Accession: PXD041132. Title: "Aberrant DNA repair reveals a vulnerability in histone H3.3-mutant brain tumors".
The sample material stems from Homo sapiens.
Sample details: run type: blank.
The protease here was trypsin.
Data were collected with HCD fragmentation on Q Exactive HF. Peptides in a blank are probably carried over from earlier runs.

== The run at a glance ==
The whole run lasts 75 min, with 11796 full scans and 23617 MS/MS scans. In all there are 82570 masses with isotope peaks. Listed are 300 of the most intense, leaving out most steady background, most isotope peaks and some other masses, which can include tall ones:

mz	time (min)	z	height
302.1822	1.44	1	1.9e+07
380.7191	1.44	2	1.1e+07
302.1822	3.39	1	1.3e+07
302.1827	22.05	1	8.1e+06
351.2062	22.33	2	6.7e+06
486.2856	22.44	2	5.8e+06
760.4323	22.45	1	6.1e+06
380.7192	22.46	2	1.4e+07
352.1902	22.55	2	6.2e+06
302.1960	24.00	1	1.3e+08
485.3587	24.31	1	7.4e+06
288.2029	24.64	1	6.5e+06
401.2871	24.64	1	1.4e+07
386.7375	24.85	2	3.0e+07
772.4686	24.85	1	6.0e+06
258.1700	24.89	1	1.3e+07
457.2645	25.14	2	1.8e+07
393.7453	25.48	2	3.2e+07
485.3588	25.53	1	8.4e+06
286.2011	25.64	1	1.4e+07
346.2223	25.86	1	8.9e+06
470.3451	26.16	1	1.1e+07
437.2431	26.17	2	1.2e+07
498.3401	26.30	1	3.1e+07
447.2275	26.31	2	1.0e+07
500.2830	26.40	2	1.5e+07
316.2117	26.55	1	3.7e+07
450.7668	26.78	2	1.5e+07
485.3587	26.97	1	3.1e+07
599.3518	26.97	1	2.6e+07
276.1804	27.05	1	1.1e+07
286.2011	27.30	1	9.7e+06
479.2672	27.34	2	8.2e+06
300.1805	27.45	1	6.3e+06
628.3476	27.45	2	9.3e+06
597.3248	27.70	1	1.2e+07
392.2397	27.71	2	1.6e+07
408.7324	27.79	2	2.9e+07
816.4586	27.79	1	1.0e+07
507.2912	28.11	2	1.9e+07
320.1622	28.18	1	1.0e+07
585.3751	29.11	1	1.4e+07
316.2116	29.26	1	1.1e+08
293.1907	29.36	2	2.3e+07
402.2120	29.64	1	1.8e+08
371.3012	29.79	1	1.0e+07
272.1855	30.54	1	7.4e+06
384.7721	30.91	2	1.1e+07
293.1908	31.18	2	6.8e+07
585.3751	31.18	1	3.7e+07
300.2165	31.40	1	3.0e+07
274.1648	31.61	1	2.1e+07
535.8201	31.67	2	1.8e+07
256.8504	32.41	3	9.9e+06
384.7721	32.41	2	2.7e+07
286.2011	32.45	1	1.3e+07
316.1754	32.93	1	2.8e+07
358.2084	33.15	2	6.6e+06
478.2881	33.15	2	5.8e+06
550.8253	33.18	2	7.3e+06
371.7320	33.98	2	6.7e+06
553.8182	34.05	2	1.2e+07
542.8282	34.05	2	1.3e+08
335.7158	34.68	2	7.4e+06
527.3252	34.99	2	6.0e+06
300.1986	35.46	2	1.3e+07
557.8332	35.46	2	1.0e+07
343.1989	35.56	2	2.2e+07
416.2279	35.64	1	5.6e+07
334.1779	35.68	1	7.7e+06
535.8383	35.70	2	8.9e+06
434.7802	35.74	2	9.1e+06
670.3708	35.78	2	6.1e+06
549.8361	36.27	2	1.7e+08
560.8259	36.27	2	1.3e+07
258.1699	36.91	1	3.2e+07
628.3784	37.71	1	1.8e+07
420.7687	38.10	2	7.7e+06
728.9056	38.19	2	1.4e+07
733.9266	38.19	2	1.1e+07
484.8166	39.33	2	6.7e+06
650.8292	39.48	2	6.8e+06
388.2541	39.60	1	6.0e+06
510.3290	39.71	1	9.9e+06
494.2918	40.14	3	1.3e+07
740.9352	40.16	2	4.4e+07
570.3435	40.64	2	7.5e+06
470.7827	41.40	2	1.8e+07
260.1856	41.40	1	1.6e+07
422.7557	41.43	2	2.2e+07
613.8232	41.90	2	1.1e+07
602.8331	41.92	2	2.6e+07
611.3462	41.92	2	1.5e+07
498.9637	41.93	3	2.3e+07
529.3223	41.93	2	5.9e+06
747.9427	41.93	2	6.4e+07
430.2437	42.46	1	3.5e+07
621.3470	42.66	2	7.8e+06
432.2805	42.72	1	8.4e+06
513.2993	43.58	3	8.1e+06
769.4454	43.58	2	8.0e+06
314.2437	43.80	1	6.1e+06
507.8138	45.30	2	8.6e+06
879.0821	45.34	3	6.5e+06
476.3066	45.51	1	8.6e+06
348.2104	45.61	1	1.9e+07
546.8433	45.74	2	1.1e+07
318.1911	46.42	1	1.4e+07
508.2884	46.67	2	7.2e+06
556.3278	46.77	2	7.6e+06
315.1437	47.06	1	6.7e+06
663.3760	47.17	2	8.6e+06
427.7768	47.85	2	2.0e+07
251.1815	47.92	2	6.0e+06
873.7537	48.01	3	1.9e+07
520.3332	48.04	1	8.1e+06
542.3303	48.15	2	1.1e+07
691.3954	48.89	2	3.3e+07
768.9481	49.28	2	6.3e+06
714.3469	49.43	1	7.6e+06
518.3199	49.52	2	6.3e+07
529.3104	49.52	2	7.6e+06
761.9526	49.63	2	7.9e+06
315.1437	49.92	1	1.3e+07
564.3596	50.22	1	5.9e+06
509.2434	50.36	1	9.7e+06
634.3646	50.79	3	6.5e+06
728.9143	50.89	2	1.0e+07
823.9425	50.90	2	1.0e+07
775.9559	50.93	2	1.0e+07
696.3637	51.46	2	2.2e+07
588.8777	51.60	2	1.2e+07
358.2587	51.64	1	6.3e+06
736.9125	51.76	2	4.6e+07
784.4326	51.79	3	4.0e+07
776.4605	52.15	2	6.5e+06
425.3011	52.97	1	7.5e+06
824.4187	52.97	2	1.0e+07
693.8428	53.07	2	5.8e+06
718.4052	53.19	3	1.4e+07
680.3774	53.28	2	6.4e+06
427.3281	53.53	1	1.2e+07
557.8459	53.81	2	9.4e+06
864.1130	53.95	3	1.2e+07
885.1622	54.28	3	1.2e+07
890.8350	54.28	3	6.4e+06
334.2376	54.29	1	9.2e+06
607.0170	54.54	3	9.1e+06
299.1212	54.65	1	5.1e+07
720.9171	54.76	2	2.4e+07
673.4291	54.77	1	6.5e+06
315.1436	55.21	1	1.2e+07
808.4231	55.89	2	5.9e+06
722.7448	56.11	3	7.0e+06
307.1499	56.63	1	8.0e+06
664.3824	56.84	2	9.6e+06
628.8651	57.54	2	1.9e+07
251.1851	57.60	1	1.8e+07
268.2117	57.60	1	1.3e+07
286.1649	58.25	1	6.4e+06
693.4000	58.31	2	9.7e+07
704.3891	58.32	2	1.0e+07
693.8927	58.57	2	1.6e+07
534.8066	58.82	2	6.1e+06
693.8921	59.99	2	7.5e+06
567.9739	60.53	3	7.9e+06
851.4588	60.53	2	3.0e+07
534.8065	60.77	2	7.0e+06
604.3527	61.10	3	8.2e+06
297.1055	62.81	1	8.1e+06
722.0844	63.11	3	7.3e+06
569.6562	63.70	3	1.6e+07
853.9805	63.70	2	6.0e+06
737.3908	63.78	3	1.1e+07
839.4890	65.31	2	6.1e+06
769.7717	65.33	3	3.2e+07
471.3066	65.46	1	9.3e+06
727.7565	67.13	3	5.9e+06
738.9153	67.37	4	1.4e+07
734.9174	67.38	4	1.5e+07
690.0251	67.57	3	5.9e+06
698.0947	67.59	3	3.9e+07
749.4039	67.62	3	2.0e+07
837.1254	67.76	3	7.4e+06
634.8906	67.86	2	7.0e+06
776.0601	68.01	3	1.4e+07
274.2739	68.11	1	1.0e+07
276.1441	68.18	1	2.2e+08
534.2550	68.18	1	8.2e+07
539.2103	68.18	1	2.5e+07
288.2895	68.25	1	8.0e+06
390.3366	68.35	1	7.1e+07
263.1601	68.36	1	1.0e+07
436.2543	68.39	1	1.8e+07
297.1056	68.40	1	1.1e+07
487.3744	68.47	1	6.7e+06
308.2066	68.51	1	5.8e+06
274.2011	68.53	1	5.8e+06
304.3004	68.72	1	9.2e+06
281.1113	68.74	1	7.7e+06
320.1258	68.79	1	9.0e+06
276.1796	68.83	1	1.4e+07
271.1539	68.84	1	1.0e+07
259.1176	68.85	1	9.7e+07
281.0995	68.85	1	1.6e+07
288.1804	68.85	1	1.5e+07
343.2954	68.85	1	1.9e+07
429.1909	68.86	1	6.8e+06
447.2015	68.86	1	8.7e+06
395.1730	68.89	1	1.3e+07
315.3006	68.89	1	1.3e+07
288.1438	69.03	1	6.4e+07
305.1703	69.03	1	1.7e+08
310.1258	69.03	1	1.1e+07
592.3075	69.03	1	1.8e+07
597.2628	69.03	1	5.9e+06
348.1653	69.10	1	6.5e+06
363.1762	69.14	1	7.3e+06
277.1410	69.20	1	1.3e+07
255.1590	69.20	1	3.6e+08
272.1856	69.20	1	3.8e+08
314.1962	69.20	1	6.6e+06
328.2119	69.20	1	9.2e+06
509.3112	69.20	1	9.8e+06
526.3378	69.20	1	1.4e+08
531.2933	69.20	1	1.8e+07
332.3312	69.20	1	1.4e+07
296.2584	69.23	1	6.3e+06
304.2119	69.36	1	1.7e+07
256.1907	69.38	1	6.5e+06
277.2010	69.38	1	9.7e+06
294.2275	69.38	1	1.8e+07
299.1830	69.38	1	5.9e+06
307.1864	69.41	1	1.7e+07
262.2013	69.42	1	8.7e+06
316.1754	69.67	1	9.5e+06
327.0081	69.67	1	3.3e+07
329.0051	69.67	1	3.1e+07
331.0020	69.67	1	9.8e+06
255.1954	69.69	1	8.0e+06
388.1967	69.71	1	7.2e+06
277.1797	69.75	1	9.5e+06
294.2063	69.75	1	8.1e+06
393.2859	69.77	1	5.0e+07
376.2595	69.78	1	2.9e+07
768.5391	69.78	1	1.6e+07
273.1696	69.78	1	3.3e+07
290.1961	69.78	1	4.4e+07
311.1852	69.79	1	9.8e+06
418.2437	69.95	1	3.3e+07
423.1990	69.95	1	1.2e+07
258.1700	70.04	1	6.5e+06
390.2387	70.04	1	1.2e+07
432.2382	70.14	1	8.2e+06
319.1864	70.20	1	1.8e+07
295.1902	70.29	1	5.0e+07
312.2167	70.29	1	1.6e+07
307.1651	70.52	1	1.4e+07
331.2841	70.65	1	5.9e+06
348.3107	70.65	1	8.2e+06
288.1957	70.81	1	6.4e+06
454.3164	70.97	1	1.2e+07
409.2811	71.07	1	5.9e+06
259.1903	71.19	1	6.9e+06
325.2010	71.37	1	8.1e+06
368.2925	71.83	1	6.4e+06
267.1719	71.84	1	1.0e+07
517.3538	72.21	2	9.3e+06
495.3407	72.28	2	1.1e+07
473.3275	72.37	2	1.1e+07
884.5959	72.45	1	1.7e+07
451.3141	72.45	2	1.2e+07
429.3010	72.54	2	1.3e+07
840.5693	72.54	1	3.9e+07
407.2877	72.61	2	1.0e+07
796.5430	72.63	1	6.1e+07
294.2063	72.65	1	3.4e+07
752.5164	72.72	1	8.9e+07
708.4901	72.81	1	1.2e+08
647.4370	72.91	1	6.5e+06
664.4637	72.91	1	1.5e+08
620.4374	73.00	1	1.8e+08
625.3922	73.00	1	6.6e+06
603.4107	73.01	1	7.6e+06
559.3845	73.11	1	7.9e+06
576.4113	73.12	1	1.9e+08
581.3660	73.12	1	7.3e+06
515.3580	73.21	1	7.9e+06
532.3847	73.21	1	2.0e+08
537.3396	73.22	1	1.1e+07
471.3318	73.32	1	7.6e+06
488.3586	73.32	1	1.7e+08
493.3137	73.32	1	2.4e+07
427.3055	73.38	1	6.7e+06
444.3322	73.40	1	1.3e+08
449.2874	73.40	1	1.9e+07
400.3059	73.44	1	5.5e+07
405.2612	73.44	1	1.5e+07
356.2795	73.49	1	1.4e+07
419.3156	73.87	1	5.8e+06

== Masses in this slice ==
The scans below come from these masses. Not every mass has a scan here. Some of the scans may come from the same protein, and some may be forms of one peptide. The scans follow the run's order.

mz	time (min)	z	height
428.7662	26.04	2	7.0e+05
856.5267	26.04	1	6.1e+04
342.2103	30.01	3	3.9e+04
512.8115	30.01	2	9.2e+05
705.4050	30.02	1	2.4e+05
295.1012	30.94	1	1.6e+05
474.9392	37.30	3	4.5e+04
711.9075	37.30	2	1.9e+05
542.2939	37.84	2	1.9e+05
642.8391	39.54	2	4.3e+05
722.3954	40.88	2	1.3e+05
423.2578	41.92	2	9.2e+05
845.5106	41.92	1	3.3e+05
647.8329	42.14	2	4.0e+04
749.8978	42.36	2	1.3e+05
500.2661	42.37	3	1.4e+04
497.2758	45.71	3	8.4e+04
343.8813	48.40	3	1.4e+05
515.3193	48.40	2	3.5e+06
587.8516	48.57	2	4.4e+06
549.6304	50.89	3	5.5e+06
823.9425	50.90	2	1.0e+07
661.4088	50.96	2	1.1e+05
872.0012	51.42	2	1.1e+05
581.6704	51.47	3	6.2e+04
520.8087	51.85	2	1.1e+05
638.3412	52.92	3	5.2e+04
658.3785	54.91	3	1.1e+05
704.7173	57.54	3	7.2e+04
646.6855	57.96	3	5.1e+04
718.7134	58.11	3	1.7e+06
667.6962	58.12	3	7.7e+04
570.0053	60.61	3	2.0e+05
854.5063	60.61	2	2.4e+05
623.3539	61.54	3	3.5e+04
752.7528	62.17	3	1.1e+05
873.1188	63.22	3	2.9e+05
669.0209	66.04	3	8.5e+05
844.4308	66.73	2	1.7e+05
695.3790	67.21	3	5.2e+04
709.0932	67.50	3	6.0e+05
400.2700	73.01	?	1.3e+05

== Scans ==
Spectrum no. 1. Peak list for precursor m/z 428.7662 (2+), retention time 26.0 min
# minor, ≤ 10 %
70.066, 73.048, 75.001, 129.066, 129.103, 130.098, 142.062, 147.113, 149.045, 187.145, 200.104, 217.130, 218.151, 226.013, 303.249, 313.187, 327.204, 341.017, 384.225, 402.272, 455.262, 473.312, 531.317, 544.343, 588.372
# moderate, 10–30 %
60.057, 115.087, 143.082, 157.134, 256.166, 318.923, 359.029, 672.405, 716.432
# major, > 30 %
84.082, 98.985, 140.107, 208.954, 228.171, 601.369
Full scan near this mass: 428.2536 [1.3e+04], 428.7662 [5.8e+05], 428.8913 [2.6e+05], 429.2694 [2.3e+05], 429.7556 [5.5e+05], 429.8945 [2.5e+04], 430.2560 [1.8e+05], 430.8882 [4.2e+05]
Labelled peaks:
m/z 147.113: y1
m/z 218.151: y2
m/z 402.272: y3
m/z 473.312: y4
m/z 544.343: y5
m/z 601.369: y6
m/z 672.405: y7
m/z 256.166: b2
m/z 313.187: b3
m/z 384.225: b4
m/z 455.262: b5
m/z 129.103: y1-H2O
m/z 157.134: a1
m/z 228.171: a2
m/z 200.104: int AGA
m/z 327.204: int AAK[Propionyl]
m/z 84.082: Imm-K-NH3
Assignment: K[Propionyl]AGAAK[Propionyl]AK, 90%

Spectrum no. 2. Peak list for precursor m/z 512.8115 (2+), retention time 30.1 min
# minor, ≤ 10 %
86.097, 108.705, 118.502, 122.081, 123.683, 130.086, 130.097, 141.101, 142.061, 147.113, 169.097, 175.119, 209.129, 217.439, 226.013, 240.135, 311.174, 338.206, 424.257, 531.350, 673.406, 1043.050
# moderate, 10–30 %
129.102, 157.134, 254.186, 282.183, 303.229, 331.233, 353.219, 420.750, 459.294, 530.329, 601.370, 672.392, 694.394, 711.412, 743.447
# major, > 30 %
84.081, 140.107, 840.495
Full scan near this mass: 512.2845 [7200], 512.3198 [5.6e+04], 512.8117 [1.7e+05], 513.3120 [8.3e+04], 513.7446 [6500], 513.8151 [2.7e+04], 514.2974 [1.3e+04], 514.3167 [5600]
Labelled peaks:
m/z 147.113: y1
m/z 331.233: y2
m/z 459.294: y4
m/z 530.329: y5
m/z 601.370: y6
m/z 672.392: y7
m/z 743.447: y8
m/z 840.495: y9
m/z 420.750: y9 2+
m/z 282.183: b2
m/z 353.219: b3
m/z 424.257: b4
m/z 694.394: b8
m/z 129.102: y1-H2O
m/z 130.086: y1-NH3
m/z 157.134: a1
m/z 254.186: a2
m/z 141.101: int PA-CO
m/z 169.097: int PA
m/z 240.135: int PAA
m/z 311.174: int PAAA
m/z 84.081: Imm-K-NH3
Assignment: K[Propionyl]PAAAAGAK[Propionyl]K, 85%

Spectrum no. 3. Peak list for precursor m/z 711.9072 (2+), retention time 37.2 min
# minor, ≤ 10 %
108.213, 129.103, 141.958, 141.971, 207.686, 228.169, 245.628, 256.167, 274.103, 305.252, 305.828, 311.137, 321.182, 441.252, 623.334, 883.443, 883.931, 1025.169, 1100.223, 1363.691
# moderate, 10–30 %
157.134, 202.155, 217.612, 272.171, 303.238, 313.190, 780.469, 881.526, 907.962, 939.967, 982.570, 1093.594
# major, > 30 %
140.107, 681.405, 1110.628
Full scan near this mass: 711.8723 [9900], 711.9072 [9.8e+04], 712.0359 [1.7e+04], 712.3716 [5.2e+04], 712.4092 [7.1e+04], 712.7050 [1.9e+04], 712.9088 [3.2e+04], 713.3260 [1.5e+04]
Labelled peaks:
m/z 272.171: y2
m/z 681.405: y5
m/z 780.469: y6
m/z 881.526: y7
m/z 982.570: y8
m/z 1110.628: y9
m/z 313.190: b2
m/z 441.252: b3
m/z 1093.594: y9-NH3
m/z 157.134: a1
Assignment: K[Propionyl]QQTTVPQK[Propionyl]PR, 90%

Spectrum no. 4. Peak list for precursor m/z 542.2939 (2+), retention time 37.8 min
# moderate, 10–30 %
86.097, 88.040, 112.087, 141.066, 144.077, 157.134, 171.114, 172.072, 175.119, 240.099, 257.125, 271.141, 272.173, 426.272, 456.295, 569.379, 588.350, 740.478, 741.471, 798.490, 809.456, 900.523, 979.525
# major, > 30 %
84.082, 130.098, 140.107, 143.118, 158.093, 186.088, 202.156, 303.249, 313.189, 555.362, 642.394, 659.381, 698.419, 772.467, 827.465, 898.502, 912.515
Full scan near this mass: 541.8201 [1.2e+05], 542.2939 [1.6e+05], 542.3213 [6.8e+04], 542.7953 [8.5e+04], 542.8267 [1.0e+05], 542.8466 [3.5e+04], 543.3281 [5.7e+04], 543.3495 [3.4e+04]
Labelled peaks:
m/z 175.119: y1
m/z 272.173: y2
m/z 456.295: y3
m/z 569.379: y4
m/z 698.419: y5
m/z 827.465: y6
m/z 898.502: y7
m/z 186.088: b2
m/z 257.125: b3
m/z 809.456: y6-H2O
m/z 240.099: b3-NH3
m/z 158.093: a2
m/z 86.097: Imm-L/I
m/z 112.087: Imm-R-NH3
Assignment: NAAEELK[Propionyl]PR, 90%

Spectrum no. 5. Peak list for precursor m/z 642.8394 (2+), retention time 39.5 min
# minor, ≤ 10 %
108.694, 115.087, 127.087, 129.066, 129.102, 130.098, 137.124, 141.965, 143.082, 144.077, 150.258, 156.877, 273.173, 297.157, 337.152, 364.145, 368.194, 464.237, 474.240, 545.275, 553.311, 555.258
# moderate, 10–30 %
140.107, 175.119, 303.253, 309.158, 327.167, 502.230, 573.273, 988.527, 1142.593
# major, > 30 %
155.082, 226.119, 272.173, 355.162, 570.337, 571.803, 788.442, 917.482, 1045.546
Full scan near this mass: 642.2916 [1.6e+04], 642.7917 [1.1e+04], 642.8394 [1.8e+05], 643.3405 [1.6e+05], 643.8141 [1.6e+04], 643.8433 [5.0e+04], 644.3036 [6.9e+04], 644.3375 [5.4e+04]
Labelled peaks:
m/z 175.119: y1
m/z 570.337: y4
m/z 788.442: y6
m/z 917.482: y7
m/z 988.527: y8
m/z 1045.546: y9
m/z 1142.593: y10
m/z 571.803: y10 2+
m/z 143.082: b2
m/z 297.157: b4
m/z 368.194: b5
m/z 553.311: y4-NH3
m/z 115.087: a2
m/z 127.087: int PG-CO
m/z 129.066: int GA
m/z 155.082: int PG
m/z 226.119: int APG
m/z 355.162: int PGAE
m/z 502.230: int PGAEF
Assignment: AAPGAEFAPNK[Propionyl]R, 90%

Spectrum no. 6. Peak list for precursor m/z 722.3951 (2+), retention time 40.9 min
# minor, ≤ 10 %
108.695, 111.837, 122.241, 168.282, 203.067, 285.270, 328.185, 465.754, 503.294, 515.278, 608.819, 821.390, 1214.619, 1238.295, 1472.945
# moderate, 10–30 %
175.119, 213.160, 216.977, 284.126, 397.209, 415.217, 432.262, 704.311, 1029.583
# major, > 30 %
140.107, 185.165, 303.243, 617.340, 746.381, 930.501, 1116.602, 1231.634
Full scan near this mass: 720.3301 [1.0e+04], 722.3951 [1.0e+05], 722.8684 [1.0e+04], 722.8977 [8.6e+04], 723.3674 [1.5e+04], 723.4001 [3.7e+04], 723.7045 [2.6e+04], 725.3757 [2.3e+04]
Labelled peaks:
m/z 175.119: y1
m/z 432.262: y4
m/z 503.294: y5
m/z 617.340: y6
m/z 746.381: y7
m/z 930.501: y8
m/z 465.754: y8 2+
m/z 1029.583: y9
m/z 1116.602: y10
m/z 1231.634: y11
m/z 213.160: b2
m/z 328.185: b3
m/z 415.217: b4
m/z 1214.619: y11-NH3
m/z 397.209: b4-H2O
m/z 185.165: a2
m/z 203.067: int DS
Assignment: LVDSVK[Propionyl]ENAGTVR, 90%

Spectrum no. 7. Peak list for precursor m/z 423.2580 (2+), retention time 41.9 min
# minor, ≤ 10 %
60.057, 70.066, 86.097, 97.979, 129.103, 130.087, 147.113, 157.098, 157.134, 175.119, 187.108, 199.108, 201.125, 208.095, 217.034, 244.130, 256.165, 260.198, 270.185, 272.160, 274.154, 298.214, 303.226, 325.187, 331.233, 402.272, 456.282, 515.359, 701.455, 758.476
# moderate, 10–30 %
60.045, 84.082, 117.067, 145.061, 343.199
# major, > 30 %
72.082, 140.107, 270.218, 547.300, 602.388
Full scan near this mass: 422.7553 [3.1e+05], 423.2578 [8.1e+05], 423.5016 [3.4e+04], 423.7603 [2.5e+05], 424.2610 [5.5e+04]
Labelled peaks:
m/z 147.113: y1
m/z 260.198: y2
m/z 331.233: y3
m/z 402.272: y4
m/z 515.359: y5
m/z 602.388: y6
m/z 701.455: y7
m/z 758.476: y8
m/z 145.061: b2
m/z 244.130: b3
m/z 129.103: y1-H2O
m/z 130.087: y1-NH3
m/z 60.045: a1
m/z 117.067: a2
m/z 157.098: int GV
m/z 187.108: int VS
m/z 201.125: int SL
m/z 256.165: int LAA
m/z 272.160: int SLA
m/z 343.199: int SLAA
m/z 72.082: Imm-V
m/z 84.082: Imm-K-NH3
m/z 86.097: Imm-L/I
Assignment: SGVSLAALK, 99%

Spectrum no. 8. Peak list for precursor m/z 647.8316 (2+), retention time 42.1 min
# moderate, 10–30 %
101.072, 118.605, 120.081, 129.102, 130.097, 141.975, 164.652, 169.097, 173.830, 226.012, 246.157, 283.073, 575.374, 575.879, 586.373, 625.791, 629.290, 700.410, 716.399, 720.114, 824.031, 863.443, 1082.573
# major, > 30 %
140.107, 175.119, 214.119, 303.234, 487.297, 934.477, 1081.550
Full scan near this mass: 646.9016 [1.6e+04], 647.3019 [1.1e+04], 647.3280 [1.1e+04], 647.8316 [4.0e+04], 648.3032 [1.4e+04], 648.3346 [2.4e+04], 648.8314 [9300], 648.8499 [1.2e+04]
Labelled peaks:
m/z 175.119: y1
m/z 246.157: y2
m/z 863.443: y7
m/z 934.477: y8
m/z 1081.550: y9
m/z 214.119: b2
m/z 120.081: Imm-F
Assignment: VNFAM[Oxidation]NVGK[Lactyl]AR, 65%

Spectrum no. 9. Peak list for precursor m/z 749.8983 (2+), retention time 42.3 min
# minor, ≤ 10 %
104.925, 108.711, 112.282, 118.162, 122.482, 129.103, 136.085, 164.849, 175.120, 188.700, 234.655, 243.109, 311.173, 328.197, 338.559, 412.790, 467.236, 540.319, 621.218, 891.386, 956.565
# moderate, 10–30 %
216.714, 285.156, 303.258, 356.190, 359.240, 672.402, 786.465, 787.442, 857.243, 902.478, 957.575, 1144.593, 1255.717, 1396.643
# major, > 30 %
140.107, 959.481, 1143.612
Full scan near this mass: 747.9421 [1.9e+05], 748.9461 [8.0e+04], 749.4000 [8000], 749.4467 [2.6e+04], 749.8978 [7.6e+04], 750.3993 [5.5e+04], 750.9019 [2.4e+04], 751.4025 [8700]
Labelled peaks:
m/z 175.120: y1
m/z 359.240: y2
m/z 672.402: y5
m/z 787.442: y6
m/z 959.481: y8
m/z 1143.612: y9
m/z 285.156: b3
m/z 356.190: b4
m/z 540.319: b5
m/z 328.197: a4
m/z 243.109: int GNA
Assignment: IGNAK[Propionyl]GDDALEK[Propionyl]R, 90%

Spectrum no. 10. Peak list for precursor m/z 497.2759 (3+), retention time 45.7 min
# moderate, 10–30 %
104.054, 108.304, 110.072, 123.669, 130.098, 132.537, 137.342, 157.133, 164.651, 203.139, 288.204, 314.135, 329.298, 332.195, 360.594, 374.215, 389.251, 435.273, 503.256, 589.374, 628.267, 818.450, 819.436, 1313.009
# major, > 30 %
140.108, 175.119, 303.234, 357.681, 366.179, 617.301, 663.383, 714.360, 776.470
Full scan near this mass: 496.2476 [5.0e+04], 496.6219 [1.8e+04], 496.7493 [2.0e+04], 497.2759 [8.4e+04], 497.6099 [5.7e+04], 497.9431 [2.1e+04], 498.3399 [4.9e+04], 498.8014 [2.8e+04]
Labelled peaks:
m/z 175.119: y1
m/z 374.215: y3
m/z 503.256: y4
m/z 617.301: y5
m/z 714.360: y6
m/z 357.681: y6 2+
m/z 435.273: b3
m/z 663.383: b5
m/z 332.195: b5 2+
m/z 776.470: b6
m/z 157.133: a1
m/z 366.179: int HID
m/z 110.072: Imm-H
Assignment: K[Propionyl]IHIDLPNEQAR, 70%; [Propionyl]-KIHIDLPNEQAR, 15%
These differ only in where the modification sits.

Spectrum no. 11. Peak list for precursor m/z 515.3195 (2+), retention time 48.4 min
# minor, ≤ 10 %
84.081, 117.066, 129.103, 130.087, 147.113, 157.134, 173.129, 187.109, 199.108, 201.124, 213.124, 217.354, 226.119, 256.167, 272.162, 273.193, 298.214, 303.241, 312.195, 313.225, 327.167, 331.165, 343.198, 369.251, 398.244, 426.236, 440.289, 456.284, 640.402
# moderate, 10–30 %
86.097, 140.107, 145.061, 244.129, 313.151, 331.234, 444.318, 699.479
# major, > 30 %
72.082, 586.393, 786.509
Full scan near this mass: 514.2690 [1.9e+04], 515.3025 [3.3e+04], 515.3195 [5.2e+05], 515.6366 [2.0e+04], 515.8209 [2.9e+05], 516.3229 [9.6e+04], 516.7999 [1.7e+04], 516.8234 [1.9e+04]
Relative to scan 7, this peptide measures about 184.12 Da heavier. Recurring here: that scan's b2, b3 and y1. Shifted by that mass: scan 7's y2 to 444.318 (y3 here), y4 to 586.393 (y5 here), y5 to 699.479 (y6 here), y6 to 786.509 (y7 here).
Labelled peaks:
m/z 147.113: y1
m/z 331.234: y2
m/z 444.318: y3
m/z 586.393: y5
m/z 699.479: y6
m/z 786.509: y7
m/z 145.061: b2
m/z 244.129: b3
m/z 331.165: b4
m/z 129.103: y1-H2O
m/z 130.087: y1-NH3
m/z 313.225: y2-H2O
m/z 226.119: b3-H2O
m/z 313.151: b4-H2O
m/z 426.236: b5-H2O
m/z 117.066: a2
m/z 173.129: int SL-CO
m/z 187.109: int VS
m/z 201.124: int SL
m/z 256.167: int LAA
m/z 272.162: int SLA
m/z 298.214: int LK[Propionyl]
m/z 343.198: int SLAA
m/z 369.251: int ALK[Propionyl]
m/z 440.289: int AALK[Propionyl]
m/z 72.082: Imm-V
m/z 84.081: Imm-K-NH3
m/z 86.097: Imm-L/I
Assignment: SGVSLAALK[Propionyl]K, 90%

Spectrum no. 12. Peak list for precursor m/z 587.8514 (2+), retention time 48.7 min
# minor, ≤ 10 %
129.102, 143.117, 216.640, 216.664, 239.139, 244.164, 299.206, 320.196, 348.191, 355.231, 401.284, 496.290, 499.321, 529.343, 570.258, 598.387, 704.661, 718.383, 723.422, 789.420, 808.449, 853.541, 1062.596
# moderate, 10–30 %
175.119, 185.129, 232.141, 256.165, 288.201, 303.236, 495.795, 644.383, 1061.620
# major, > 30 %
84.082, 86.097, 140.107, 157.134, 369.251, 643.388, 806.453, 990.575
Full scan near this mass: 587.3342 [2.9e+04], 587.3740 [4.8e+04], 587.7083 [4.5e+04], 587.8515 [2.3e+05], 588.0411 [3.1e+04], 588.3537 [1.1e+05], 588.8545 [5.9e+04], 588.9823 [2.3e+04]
Labelled peaks:
m/z 175.119: y1
m/z 288.201: y2
m/z 401.284: y3
m/z 529.343: y4
m/z 643.388: y5
m/z 806.453: y6
m/z 990.575: y7
m/z 495.795: y7 2+
m/z 1061.620: y8
m/z 185.129: b2
m/z 369.251: b3
m/z 789.420: y6-NH3
m/z 157.134: a2
m/z 256.165: int AK[Propionyl]
m/z 320.196: int K[Propionyl]Y-CO
m/z 348.191: int K[Propionyl]Y
m/z 86.097: Imm-L/I
Assignment: LAK[Propionyl]YNQLLR, 90%

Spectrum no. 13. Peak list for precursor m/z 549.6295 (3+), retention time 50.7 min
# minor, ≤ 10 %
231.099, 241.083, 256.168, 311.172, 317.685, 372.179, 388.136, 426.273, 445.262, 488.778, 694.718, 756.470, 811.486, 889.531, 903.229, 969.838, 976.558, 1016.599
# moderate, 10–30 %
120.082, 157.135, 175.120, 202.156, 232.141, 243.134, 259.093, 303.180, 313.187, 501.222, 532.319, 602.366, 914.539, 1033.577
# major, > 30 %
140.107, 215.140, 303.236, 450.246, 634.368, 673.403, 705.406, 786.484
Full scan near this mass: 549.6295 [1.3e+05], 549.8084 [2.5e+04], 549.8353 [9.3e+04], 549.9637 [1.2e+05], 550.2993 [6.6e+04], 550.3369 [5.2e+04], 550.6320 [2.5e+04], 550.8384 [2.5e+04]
Labelled peaks:
m/z 175.120: y1
m/z 232.141: y2
m/z 303.180: y3
m/z 450.246: y4
m/z 634.368: y5
m/z 317.685: y5 2+
m/z 705.406: y6
m/z 889.531: y7
m/z 445.262: y7 2+
m/z 976.558: y8
m/z 488.778: y8 2+
m/z 1033.577: y9
m/z 243.134: b2
m/z 372.179: b3
m/z 501.222: b4
m/z 215.140: a2
m/z 231.099: int EE-CO
m/z 241.083: int EE-H2O
m/z 256.168: int K[Propionyl]A
m/z 259.093: int EE
m/z 388.136: int EEE
m/z 120.082: Imm-F
Assignment: IEEELGSK[Propionyl]AK[Propionyl]FAGR, 90%

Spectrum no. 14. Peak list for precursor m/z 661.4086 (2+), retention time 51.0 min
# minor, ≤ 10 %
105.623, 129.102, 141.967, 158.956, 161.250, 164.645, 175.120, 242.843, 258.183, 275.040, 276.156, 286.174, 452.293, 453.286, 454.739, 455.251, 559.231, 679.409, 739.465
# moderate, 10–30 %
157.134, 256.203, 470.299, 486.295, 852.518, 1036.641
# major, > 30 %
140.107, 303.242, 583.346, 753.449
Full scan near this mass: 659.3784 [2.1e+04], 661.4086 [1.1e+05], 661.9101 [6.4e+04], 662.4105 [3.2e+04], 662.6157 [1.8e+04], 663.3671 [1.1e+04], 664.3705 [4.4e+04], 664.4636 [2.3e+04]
Labelled peaks:
m/z 276.156: y2
m/z 486.295: y4
m/z 583.346: y5
m/z 753.449: y7
m/z 852.518: y8
m/z 1036.641: y9
m/z 286.174: b2
m/z 470.299: b3
m/z 739.465: b6
m/z 129.102: y1-H2O
m/z 679.409: y6-NH3
m/z 452.293: b3-H2O
m/z 157.134: a1
m/z 258.183: a2
Assignment: K[Propionyl]TK[Propionyl]VGLPPLEK, 85%

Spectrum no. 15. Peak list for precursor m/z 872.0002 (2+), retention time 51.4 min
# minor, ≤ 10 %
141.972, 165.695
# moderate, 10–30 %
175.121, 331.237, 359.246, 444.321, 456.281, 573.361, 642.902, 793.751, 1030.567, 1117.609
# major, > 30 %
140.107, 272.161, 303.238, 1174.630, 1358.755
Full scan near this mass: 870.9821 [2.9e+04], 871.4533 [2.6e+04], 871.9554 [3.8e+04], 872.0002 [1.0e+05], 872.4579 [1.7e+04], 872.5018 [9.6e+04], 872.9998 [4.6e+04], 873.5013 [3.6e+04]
Labelled peaks:
m/z 331.237: y2
m/z 444.321: y3
m/z 573.361: y4
m/z 1030.567: y9
m/z 1117.609: y10
m/z 1174.630: y11
m/z 1358.755: y12
m/z 272.161: b3
Assignment: TGLIK[Propionyl]GSGTAEVELK[Propionyl]K, 85%

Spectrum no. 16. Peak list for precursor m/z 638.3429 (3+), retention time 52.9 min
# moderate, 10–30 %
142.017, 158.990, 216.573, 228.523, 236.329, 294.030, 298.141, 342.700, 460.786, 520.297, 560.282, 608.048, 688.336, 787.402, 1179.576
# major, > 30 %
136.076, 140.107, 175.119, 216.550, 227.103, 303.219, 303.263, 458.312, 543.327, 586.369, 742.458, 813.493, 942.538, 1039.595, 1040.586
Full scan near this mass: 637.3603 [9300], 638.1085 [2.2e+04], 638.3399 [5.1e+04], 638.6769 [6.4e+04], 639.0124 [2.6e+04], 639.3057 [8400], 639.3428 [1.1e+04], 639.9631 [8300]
Labelled peaks:
m/z 175.119: y1
m/z 458.312: y3
m/z 586.369: y4
m/z 742.458: y6
m/z 813.493: y7
m/z 942.538: y8
m/z 1039.595: y9
m/z 520.297: y9 2+
m/z 560.282: b5
m/z 688.336: b6
m/z 787.402: b7
m/z 227.103: int PE
m/z 298.141: int PEA
Assignment: SPFEVQVSPEAGVQK[Propionyl]VR, 90%

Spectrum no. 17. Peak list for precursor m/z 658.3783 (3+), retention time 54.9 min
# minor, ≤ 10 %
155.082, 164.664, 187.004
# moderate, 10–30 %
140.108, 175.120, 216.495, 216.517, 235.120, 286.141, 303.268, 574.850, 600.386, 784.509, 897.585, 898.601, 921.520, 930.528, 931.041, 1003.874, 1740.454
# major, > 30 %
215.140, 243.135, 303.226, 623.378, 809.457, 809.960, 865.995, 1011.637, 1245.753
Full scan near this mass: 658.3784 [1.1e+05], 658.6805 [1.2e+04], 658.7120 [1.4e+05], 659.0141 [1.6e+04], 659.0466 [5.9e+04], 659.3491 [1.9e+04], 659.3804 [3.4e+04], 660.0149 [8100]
Labelled peaks:
m/z 175.120: y1
m/z 600.386: y4
m/z 784.509: y5
m/z 897.585: y6
m/z 1011.637: y7
m/z 574.850: y8 2+
m/z 1245.753: y9
m/z 623.378: y9 2+
m/z 809.457: y13 2+
m/z 865.995: y14 2+
m/z 930.528: y15 2+
m/z 243.135: b2
m/z 921.520: y15-H2O 2+
m/z 215.140: a2
m/z 235.120: int PH
m/z 286.141: int LGD
m/z 809.960: y13 2+ isotope
Assignment: IELGDVTPHNIK[Propionyl]QLK[Propionyl]R, 90%

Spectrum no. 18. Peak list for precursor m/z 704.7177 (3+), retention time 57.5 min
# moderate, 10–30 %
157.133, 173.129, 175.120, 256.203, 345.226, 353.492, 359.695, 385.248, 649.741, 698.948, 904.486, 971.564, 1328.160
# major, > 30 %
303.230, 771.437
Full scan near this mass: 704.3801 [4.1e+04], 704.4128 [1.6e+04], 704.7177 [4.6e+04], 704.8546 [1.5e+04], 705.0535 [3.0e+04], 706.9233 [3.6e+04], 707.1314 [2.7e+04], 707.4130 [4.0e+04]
Labelled peaks:
m/z 175.120: y1
m/z 345.226: y3
m/z 771.437: y7
m/z 971.564: y9
m/z 385.248: b3
m/z 173.129: a2
Assignment: SLK[Propionyl]PGALSNSESIPTIDGLR at M+1, 40%

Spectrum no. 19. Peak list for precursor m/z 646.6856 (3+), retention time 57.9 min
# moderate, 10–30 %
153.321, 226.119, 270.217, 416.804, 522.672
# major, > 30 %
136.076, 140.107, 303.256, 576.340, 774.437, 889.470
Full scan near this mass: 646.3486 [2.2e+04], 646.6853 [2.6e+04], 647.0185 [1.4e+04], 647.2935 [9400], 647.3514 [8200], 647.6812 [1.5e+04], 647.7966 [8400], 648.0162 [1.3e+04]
Labelled peaks:
m/z 576.340: y6
m/z 774.437: y8
m/z 889.470: y9
m/z 136.076: Imm-Y
Assignment: FGIAAK[Propionyl]YQLDPTASISAK at M+1, 40%

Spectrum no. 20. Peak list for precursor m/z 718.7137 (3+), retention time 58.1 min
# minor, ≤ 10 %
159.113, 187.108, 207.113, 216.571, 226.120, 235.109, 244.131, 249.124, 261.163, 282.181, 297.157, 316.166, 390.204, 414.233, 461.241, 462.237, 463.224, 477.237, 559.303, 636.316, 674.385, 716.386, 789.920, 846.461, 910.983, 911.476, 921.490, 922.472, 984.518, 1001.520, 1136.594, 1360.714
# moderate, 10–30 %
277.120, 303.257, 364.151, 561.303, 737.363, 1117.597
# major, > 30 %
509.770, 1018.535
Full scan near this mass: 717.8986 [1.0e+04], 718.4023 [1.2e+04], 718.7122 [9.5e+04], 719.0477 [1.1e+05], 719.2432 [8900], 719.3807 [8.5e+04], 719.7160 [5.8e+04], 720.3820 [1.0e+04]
Labelled peaks:
m/z 636.316: y5
m/z 737.363: y6
m/z 921.490: y7
m/z 461.241: y7 2+
m/z 1018.535: y8
m/z 509.770: y8 2+
m/z 1117.597: y9
m/z 559.303: y9 2+
m/z 1360.714: y11
m/z 716.386: y12 2+
m/z 789.920: y13 2+
m/z 846.461: y14 2+
m/z 910.983: y15 2+
m/z 984.518: y16 2+
m/z 187.108: b2
m/z 463.224: b4
m/z 1136.594: b10
m/z 1001.520: y8-NH3
m/z 316.166: b3-H2O
m/z 159.113: a2
m/z 207.113: int SF-CO
m/z 235.109: int SF
m/z 244.131: int DK
m/z 249.124: int FE-CO
m/z 261.163: int LF
m/z 277.120: int FE
m/z 282.181: int PK[Propionyl]
m/z 364.151: int SFE
m/z 390.204: int FEL
m/z 414.233: int ADKV
m/z 462.237: int FADK
m/z 477.237: int SFEL
Assignment: VSFELFADKVPK[Propionyl]TAENFR, 90%

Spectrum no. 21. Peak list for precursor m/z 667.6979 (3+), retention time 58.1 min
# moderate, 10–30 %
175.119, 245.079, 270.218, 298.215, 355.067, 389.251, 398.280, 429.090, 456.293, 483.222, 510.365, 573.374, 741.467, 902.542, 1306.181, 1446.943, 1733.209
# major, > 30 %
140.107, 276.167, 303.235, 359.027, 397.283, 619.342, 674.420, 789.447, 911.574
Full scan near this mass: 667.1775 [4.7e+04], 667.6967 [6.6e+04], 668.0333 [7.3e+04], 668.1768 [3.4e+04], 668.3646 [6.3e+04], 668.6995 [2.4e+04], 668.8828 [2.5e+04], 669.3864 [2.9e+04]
Labelled peaks:
m/z 175.119: y1
m/z 276.167: y2
m/z 389.251: y3
m/z 573.374: y4
m/z 674.420: y5
m/z 789.447: y6
m/z 902.542: y7
m/z 397.283: b3
m/z 510.365: b4
m/z 245.079: int ED
m/z 270.218: int LK[Propionyl]-CO
m/z 298.215: int LK[Propionyl]
Assignment: VLK[Propionyl]ISEEDELDTK[Propionyl]LTR, 90%

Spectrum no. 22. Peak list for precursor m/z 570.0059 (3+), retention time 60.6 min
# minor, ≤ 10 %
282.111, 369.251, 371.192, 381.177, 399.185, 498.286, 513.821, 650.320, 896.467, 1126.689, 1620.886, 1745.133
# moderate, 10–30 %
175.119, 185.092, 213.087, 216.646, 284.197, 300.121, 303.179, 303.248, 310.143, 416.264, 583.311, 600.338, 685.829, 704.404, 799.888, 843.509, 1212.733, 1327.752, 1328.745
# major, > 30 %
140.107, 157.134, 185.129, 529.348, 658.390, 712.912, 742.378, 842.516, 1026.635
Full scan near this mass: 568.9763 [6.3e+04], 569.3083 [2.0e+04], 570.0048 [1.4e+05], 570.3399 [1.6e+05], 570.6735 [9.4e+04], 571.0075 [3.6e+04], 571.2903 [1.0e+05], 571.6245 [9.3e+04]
Labelled peaks:
m/z 175.119: y1
m/z 303.179: y2
m/z 416.264: y3
m/z 529.348: y4
m/z 658.390: y5
m/z 842.516: y6
m/z 1026.635: y7
m/z 513.821: y7 2+
m/z 1212.733: y9
m/z 1327.752: y10
m/z 712.912: y11 2+
m/z 185.129: b2
m/z 284.197: b3
m/z 583.311: b6
m/z 704.404: y11-NH3 2+
m/z 157.134: a2
m/z 185.092: int PD-CO
m/z 213.087: int PD
m/z 282.111: int PDS-H2O
m/z 300.121: int PDS
m/z 369.251: int K[Propionyl]K[Propionyl]
m/z 1328.745: y10 isotope
Assignment: ALVPDSVK[Propionyl]K[Propionyl]ELLQR, 90%

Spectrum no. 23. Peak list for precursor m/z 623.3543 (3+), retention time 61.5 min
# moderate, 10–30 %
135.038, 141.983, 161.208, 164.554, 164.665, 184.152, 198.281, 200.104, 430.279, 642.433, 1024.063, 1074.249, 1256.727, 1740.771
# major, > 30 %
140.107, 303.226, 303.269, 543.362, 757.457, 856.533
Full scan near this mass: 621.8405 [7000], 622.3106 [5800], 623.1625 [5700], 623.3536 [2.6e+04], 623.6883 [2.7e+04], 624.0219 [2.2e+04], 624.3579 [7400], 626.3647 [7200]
Labelled peaks:
m/z 430.279: y3
m/z 543.362: y4
m/z 642.433: y5
m/z 757.457: y6
m/z 856.533: y7
m/z 1256.727: y10
m/z 200.104: b2
Assignment: AQLDAISEK[Propionyl]VDVIAK[Propionyl]R, 40%

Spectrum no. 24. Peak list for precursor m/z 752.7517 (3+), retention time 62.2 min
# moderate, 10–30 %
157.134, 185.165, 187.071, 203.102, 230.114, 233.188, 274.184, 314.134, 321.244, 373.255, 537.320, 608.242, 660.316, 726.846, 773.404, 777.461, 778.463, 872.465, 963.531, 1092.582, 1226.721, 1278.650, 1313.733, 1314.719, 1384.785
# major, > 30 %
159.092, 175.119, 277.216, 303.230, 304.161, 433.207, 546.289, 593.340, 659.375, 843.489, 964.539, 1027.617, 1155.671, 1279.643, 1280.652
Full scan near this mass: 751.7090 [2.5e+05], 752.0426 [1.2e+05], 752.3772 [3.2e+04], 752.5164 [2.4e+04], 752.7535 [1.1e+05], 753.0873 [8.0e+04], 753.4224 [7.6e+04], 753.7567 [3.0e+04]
Labelled peaks:
m/z 175.119: y1
m/z 304.161: y2
m/z 433.207: y3
m/z 546.289: y4
m/z 659.375: y5
m/z 843.489: y6
m/z 1027.617: y7
m/z 1155.671: y8
m/z 1226.721: y9
m/z 1313.733: y10
m/z 1384.785: y11
m/z 203.102: b2
m/z 660.316: b6
m/z 773.404: b7
m/z 872.465: b8
m/z 314.134: b3-H2O
m/z 230.114: int TQ
Assignment: TTETQVLVASAQK[Propionyl]K[Propionyl]LLEER, 90%

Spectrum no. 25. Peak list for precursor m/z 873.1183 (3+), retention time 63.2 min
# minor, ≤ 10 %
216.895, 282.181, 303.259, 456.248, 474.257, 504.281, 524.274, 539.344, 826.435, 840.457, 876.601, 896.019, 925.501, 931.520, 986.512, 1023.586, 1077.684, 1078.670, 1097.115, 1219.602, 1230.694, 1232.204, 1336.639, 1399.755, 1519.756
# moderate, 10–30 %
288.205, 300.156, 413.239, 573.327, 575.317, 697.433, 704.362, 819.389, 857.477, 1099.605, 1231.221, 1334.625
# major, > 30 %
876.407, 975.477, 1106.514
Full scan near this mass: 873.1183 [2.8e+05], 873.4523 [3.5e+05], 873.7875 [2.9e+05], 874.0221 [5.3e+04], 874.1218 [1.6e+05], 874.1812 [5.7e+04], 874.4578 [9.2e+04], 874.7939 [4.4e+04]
Labelled peaks:
m/z 288.205: y2
m/z 504.281: y4
m/z 575.317: y5
m/z 704.362: y6
m/z 819.389: y7
m/z 876.407: y8
m/z 975.477: y9
m/z 1106.514: y10
m/z 1219.602: y11
m/z 1334.625: y12
m/z 474.257: b4
m/z 573.327: b5
m/z 857.477: b8
m/z 986.512: b9
m/z 1099.605: b10
m/z 456.248: b4-H2O
m/z 840.457: b8-NH3
m/z 300.156: int K[Propionyl]D
m/z 413.239: int IK[Propionyl]D
Assignment: STTK[Propionyl]VGNIEIK[Propionyl]DLMVGDEASELR, 90%

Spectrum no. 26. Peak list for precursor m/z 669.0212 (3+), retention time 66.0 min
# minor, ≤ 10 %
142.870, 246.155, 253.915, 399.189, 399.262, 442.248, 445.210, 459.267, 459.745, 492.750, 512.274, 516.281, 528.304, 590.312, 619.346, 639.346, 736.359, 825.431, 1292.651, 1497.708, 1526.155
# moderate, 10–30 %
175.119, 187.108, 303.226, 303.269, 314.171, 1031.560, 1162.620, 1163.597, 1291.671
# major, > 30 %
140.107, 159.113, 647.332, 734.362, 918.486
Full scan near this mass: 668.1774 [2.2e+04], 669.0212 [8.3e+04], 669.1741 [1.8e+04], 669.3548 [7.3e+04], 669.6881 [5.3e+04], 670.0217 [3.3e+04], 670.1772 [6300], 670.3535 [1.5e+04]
Labelled peaks:
m/z 175.119: y1
m/z 246.155: y2
m/z 459.267: y4
m/z 590.312: y5
m/z 647.332: y6
m/z 734.362: y7
m/z 918.486: y8
m/z 459.745: y8 2+
m/z 1031.560: y9
m/z 516.281: y9 2+
m/z 1162.620: y10
m/z 1291.671: y11
m/z 187.108: b2
m/z 442.248: y4-NH3
m/z 399.189: b4-H2O
m/z 512.274: b5-H2O
m/z 825.431: b7-H2O
m/z 159.113: a2
m/z 314.171: int K[Propionyl]E
m/z 399.262: int TLK[Propionyl]
m/z 445.210: int K[Propionyl]EM
m/z 528.304: int ETLK[Propionyl]
Assignment: SVETLK[Propionyl]EMIK[Propionyl]SGMNVAR, 90%

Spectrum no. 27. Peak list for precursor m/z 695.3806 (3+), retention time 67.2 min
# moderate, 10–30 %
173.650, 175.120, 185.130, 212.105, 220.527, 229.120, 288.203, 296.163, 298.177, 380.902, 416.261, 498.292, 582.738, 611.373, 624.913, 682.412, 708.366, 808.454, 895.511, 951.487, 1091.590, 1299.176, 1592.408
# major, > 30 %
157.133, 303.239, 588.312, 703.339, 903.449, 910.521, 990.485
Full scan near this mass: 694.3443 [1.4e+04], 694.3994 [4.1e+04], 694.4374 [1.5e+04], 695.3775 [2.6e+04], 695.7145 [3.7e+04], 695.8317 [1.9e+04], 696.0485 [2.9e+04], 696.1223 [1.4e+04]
Labelled peaks:
m/z 175.120: y1
m/z 416.261: y4
m/z 588.312: y6
m/z 703.339: y7
m/z 903.449: y9
m/z 990.485: y10
m/z 185.130: b2
m/z 498.292: b4
m/z 611.373: b5
m/z 682.412: b6
m/z 910.521: b8
m/z 296.163: b3-H2O
m/z 157.133: a2
m/z 229.120: int VE
Assignment: AIEK[Propionyl]LAVEALSSLDGDLAGR, 90%

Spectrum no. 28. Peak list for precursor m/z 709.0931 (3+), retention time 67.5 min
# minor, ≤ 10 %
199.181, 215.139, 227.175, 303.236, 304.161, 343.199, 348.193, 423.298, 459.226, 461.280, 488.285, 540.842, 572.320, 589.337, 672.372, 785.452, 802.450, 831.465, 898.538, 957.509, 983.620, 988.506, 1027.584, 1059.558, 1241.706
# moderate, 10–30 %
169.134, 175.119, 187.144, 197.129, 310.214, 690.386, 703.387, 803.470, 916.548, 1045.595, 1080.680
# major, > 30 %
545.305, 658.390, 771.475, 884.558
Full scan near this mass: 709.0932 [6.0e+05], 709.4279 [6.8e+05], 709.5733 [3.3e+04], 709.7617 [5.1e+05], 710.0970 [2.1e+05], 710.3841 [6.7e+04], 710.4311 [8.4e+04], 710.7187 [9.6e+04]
Labelled peaks:
m/z 175.119: y1
m/z 304.161: y2
m/z 488.285: y3
m/z 545.305: y4
m/z 658.390: y5
m/z 771.475: y6
m/z 884.558: y7
m/z 983.620: y8
m/z 1080.680: y9
m/z 540.842: y9 2+
m/z 215.139: b2
m/z 343.199: b3
m/z 690.386: b5
m/z 803.470: b6
m/z 916.548: b7
m/z 1045.595: b8
m/z 1241.706: b10
m/z 197.129: b2-H2O
m/z 672.372: b5-H2O
m/z 785.452: b6-H2O
m/z 898.538: b7-H2O
m/z 1027.584: b8-H2O
m/z 187.144: a2
m/z 199.181: int LL-CO
m/z 227.175: int LL
m/z 310.214: int PVL
m/z 348.193: int YK[Propionyl]
m/z 423.298: int PVLL
m/z 461.280: int YK[Propionyl]L
m/z 589.337: int LQYK[Propionyl]
Assignment: TLQYK[Propionyl]LLEPVLLLGK[Propionyl]ER, 90%

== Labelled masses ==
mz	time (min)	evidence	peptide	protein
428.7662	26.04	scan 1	K[Propionyl]AGAAK[Propionyl]AK	H1-4 (or a close relative)
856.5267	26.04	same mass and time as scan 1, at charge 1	K[Propionyl]AGAAK[Propionyl]AK	H1-4 (or a close relative)
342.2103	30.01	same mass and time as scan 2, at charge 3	K[Propionyl]PAAAAGAK[Propionyl]K	H1-4
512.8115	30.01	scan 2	K[Propionyl]PAAAAGAK[Propionyl]K	H1-4
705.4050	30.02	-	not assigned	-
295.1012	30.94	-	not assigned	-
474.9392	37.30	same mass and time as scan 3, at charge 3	K[Propionyl]QQTTVPQK[Propionyl]PR	POLDIP3
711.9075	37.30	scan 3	K[Propionyl]QQTTVPQK[Propionyl]PR	POLDIP3
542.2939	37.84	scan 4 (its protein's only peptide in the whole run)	NAAEELK[Propionyl]PR	RAE1 (rests on one peptide)
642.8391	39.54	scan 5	AAPGAEFAPNK[Propionyl]R	NONO
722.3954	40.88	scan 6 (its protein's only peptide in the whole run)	LVDSVK[Propionyl]ENAGTVR	PELO (rests on one peptide)
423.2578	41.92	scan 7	SGVSLAALK	H1-4 (or a close relative)
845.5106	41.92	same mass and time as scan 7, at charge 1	SGVSLAALK	H1-4 (or a close relative)
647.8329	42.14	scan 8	VNFAM[Oxidation]NVGK[Lactyl]AR (uncertain)	PKM, if the peptide is right
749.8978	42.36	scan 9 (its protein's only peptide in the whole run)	IGNAK[Propionyl]GDDALEK[Propionyl]R	PSAT1 (rests on one peptide)
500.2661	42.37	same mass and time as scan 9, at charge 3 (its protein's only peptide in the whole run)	IGNAK[Propionyl]GDDALEK[Propionyl]R	PSAT1 (rests on one peptide)
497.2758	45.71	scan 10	K[Propionyl]IHIDLPNEQAR (site uncertain)	PSMC6
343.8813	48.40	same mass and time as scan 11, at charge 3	SGVSLAALK[Propionyl]K	H1-4 (or a close relative)
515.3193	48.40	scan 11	SGVSLAALK[Propionyl]K	H1-4 (or a close relative)
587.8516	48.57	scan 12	LAK[Propionyl]YNQLLR	ENO1
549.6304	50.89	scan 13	IEEELGSK[Propionyl]AK[Propionyl]FAGR	ENO1
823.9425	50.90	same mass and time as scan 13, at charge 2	IEEELGSK[Propionyl]AK[Propionyl]FAGR	ENO1
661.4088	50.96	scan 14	K[Propionyl]TK[Propionyl]VGLPPLEK	HADHB
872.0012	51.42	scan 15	TGLIK[Propionyl]GSGTAEVELK[Propionyl]K	PKM
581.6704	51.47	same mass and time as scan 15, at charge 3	TGLIK[Propionyl]GSGTAEVELK[Propionyl]K	PKM
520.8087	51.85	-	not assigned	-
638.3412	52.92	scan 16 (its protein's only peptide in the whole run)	SPFEVQVSPEAGVQK[Propionyl]VR	FLNC (rests on one peptide)
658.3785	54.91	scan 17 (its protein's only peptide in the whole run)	IELGDVTPHNIK[Propionyl]QLK[Propionyl]R	NAA50 (rests on one peptide)
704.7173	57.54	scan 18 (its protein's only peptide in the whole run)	SLK[Propionyl]PGALSNSESIPTIDGLR at M+1 (only a guess)	STAMBP, if the peptide is right (rests on one peptide)
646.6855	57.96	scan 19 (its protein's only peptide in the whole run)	FGIAAK[Propionyl]YQLDPTASISAK at M+1 (only a guess)	VDAC2, if the peptide is right (rests on one peptide)
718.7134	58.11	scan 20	VSFELFADKVPK[Propionyl]TAENFR	PPIA
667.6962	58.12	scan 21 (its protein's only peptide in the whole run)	VLK[Propionyl]ISEEDELDTK[Propionyl]LTR	PEA15 (rests on one peptide)
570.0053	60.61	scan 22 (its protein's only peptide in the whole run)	ALVPDSVK[Propionyl]K[Propionyl]ELLQR	ENY2 (rests on one peptide)
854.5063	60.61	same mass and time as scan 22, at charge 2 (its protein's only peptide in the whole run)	ALVPDSVK[Propionyl]K[Propionyl]ELLQR	ENY2 (rests on one peptide)
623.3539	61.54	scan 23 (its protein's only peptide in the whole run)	AQLDAISEK[Propionyl]VDVIAK[Propionyl]R (only a guess)	EARS2, if the peptide is right (rests on one peptide)
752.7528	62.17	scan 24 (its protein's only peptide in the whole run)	TTETQVLVASAQK[Propionyl]K[Propionyl]LLEER	HARS1 (rests on one peptide)
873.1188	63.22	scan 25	STTK[Propionyl]VGNIEIK[Propionyl]DLMVGDEASELR	ACTR2
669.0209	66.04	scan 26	SVETLK[Propionyl]EMIK[Propionyl]SGMNVAR	PKM
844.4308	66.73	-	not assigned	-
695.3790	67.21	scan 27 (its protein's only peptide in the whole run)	AIEK[Propionyl]LAVEALSSLDGDLAGR	CKB (rests on one peptide)
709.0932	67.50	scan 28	TLQYK[Propionyl]LLEPVLLLGK[Propionyl]ER	RPS16
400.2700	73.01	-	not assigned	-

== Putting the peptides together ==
- Scans 1, 2, 7 and 11: 4 peptides of Histone H1.4 (H1-4, P10412). These scans cover residues 55-64, 122-129 and 160-169 of its 219 residues. 3 of the peptides could also come from a close relative.
- Scans 12 and 13: 2 peptides of Alpha-enolase (ENO1, P06733). These scans cover residues 404-426 of its 434 residues.
- Scans 15 and 26: 2 peptides of Pyruvate kinase PKM (PKM, P14618). These scans cover residues 57-73 and 121-136 of its 531 residues. Scan 8 may belong here too.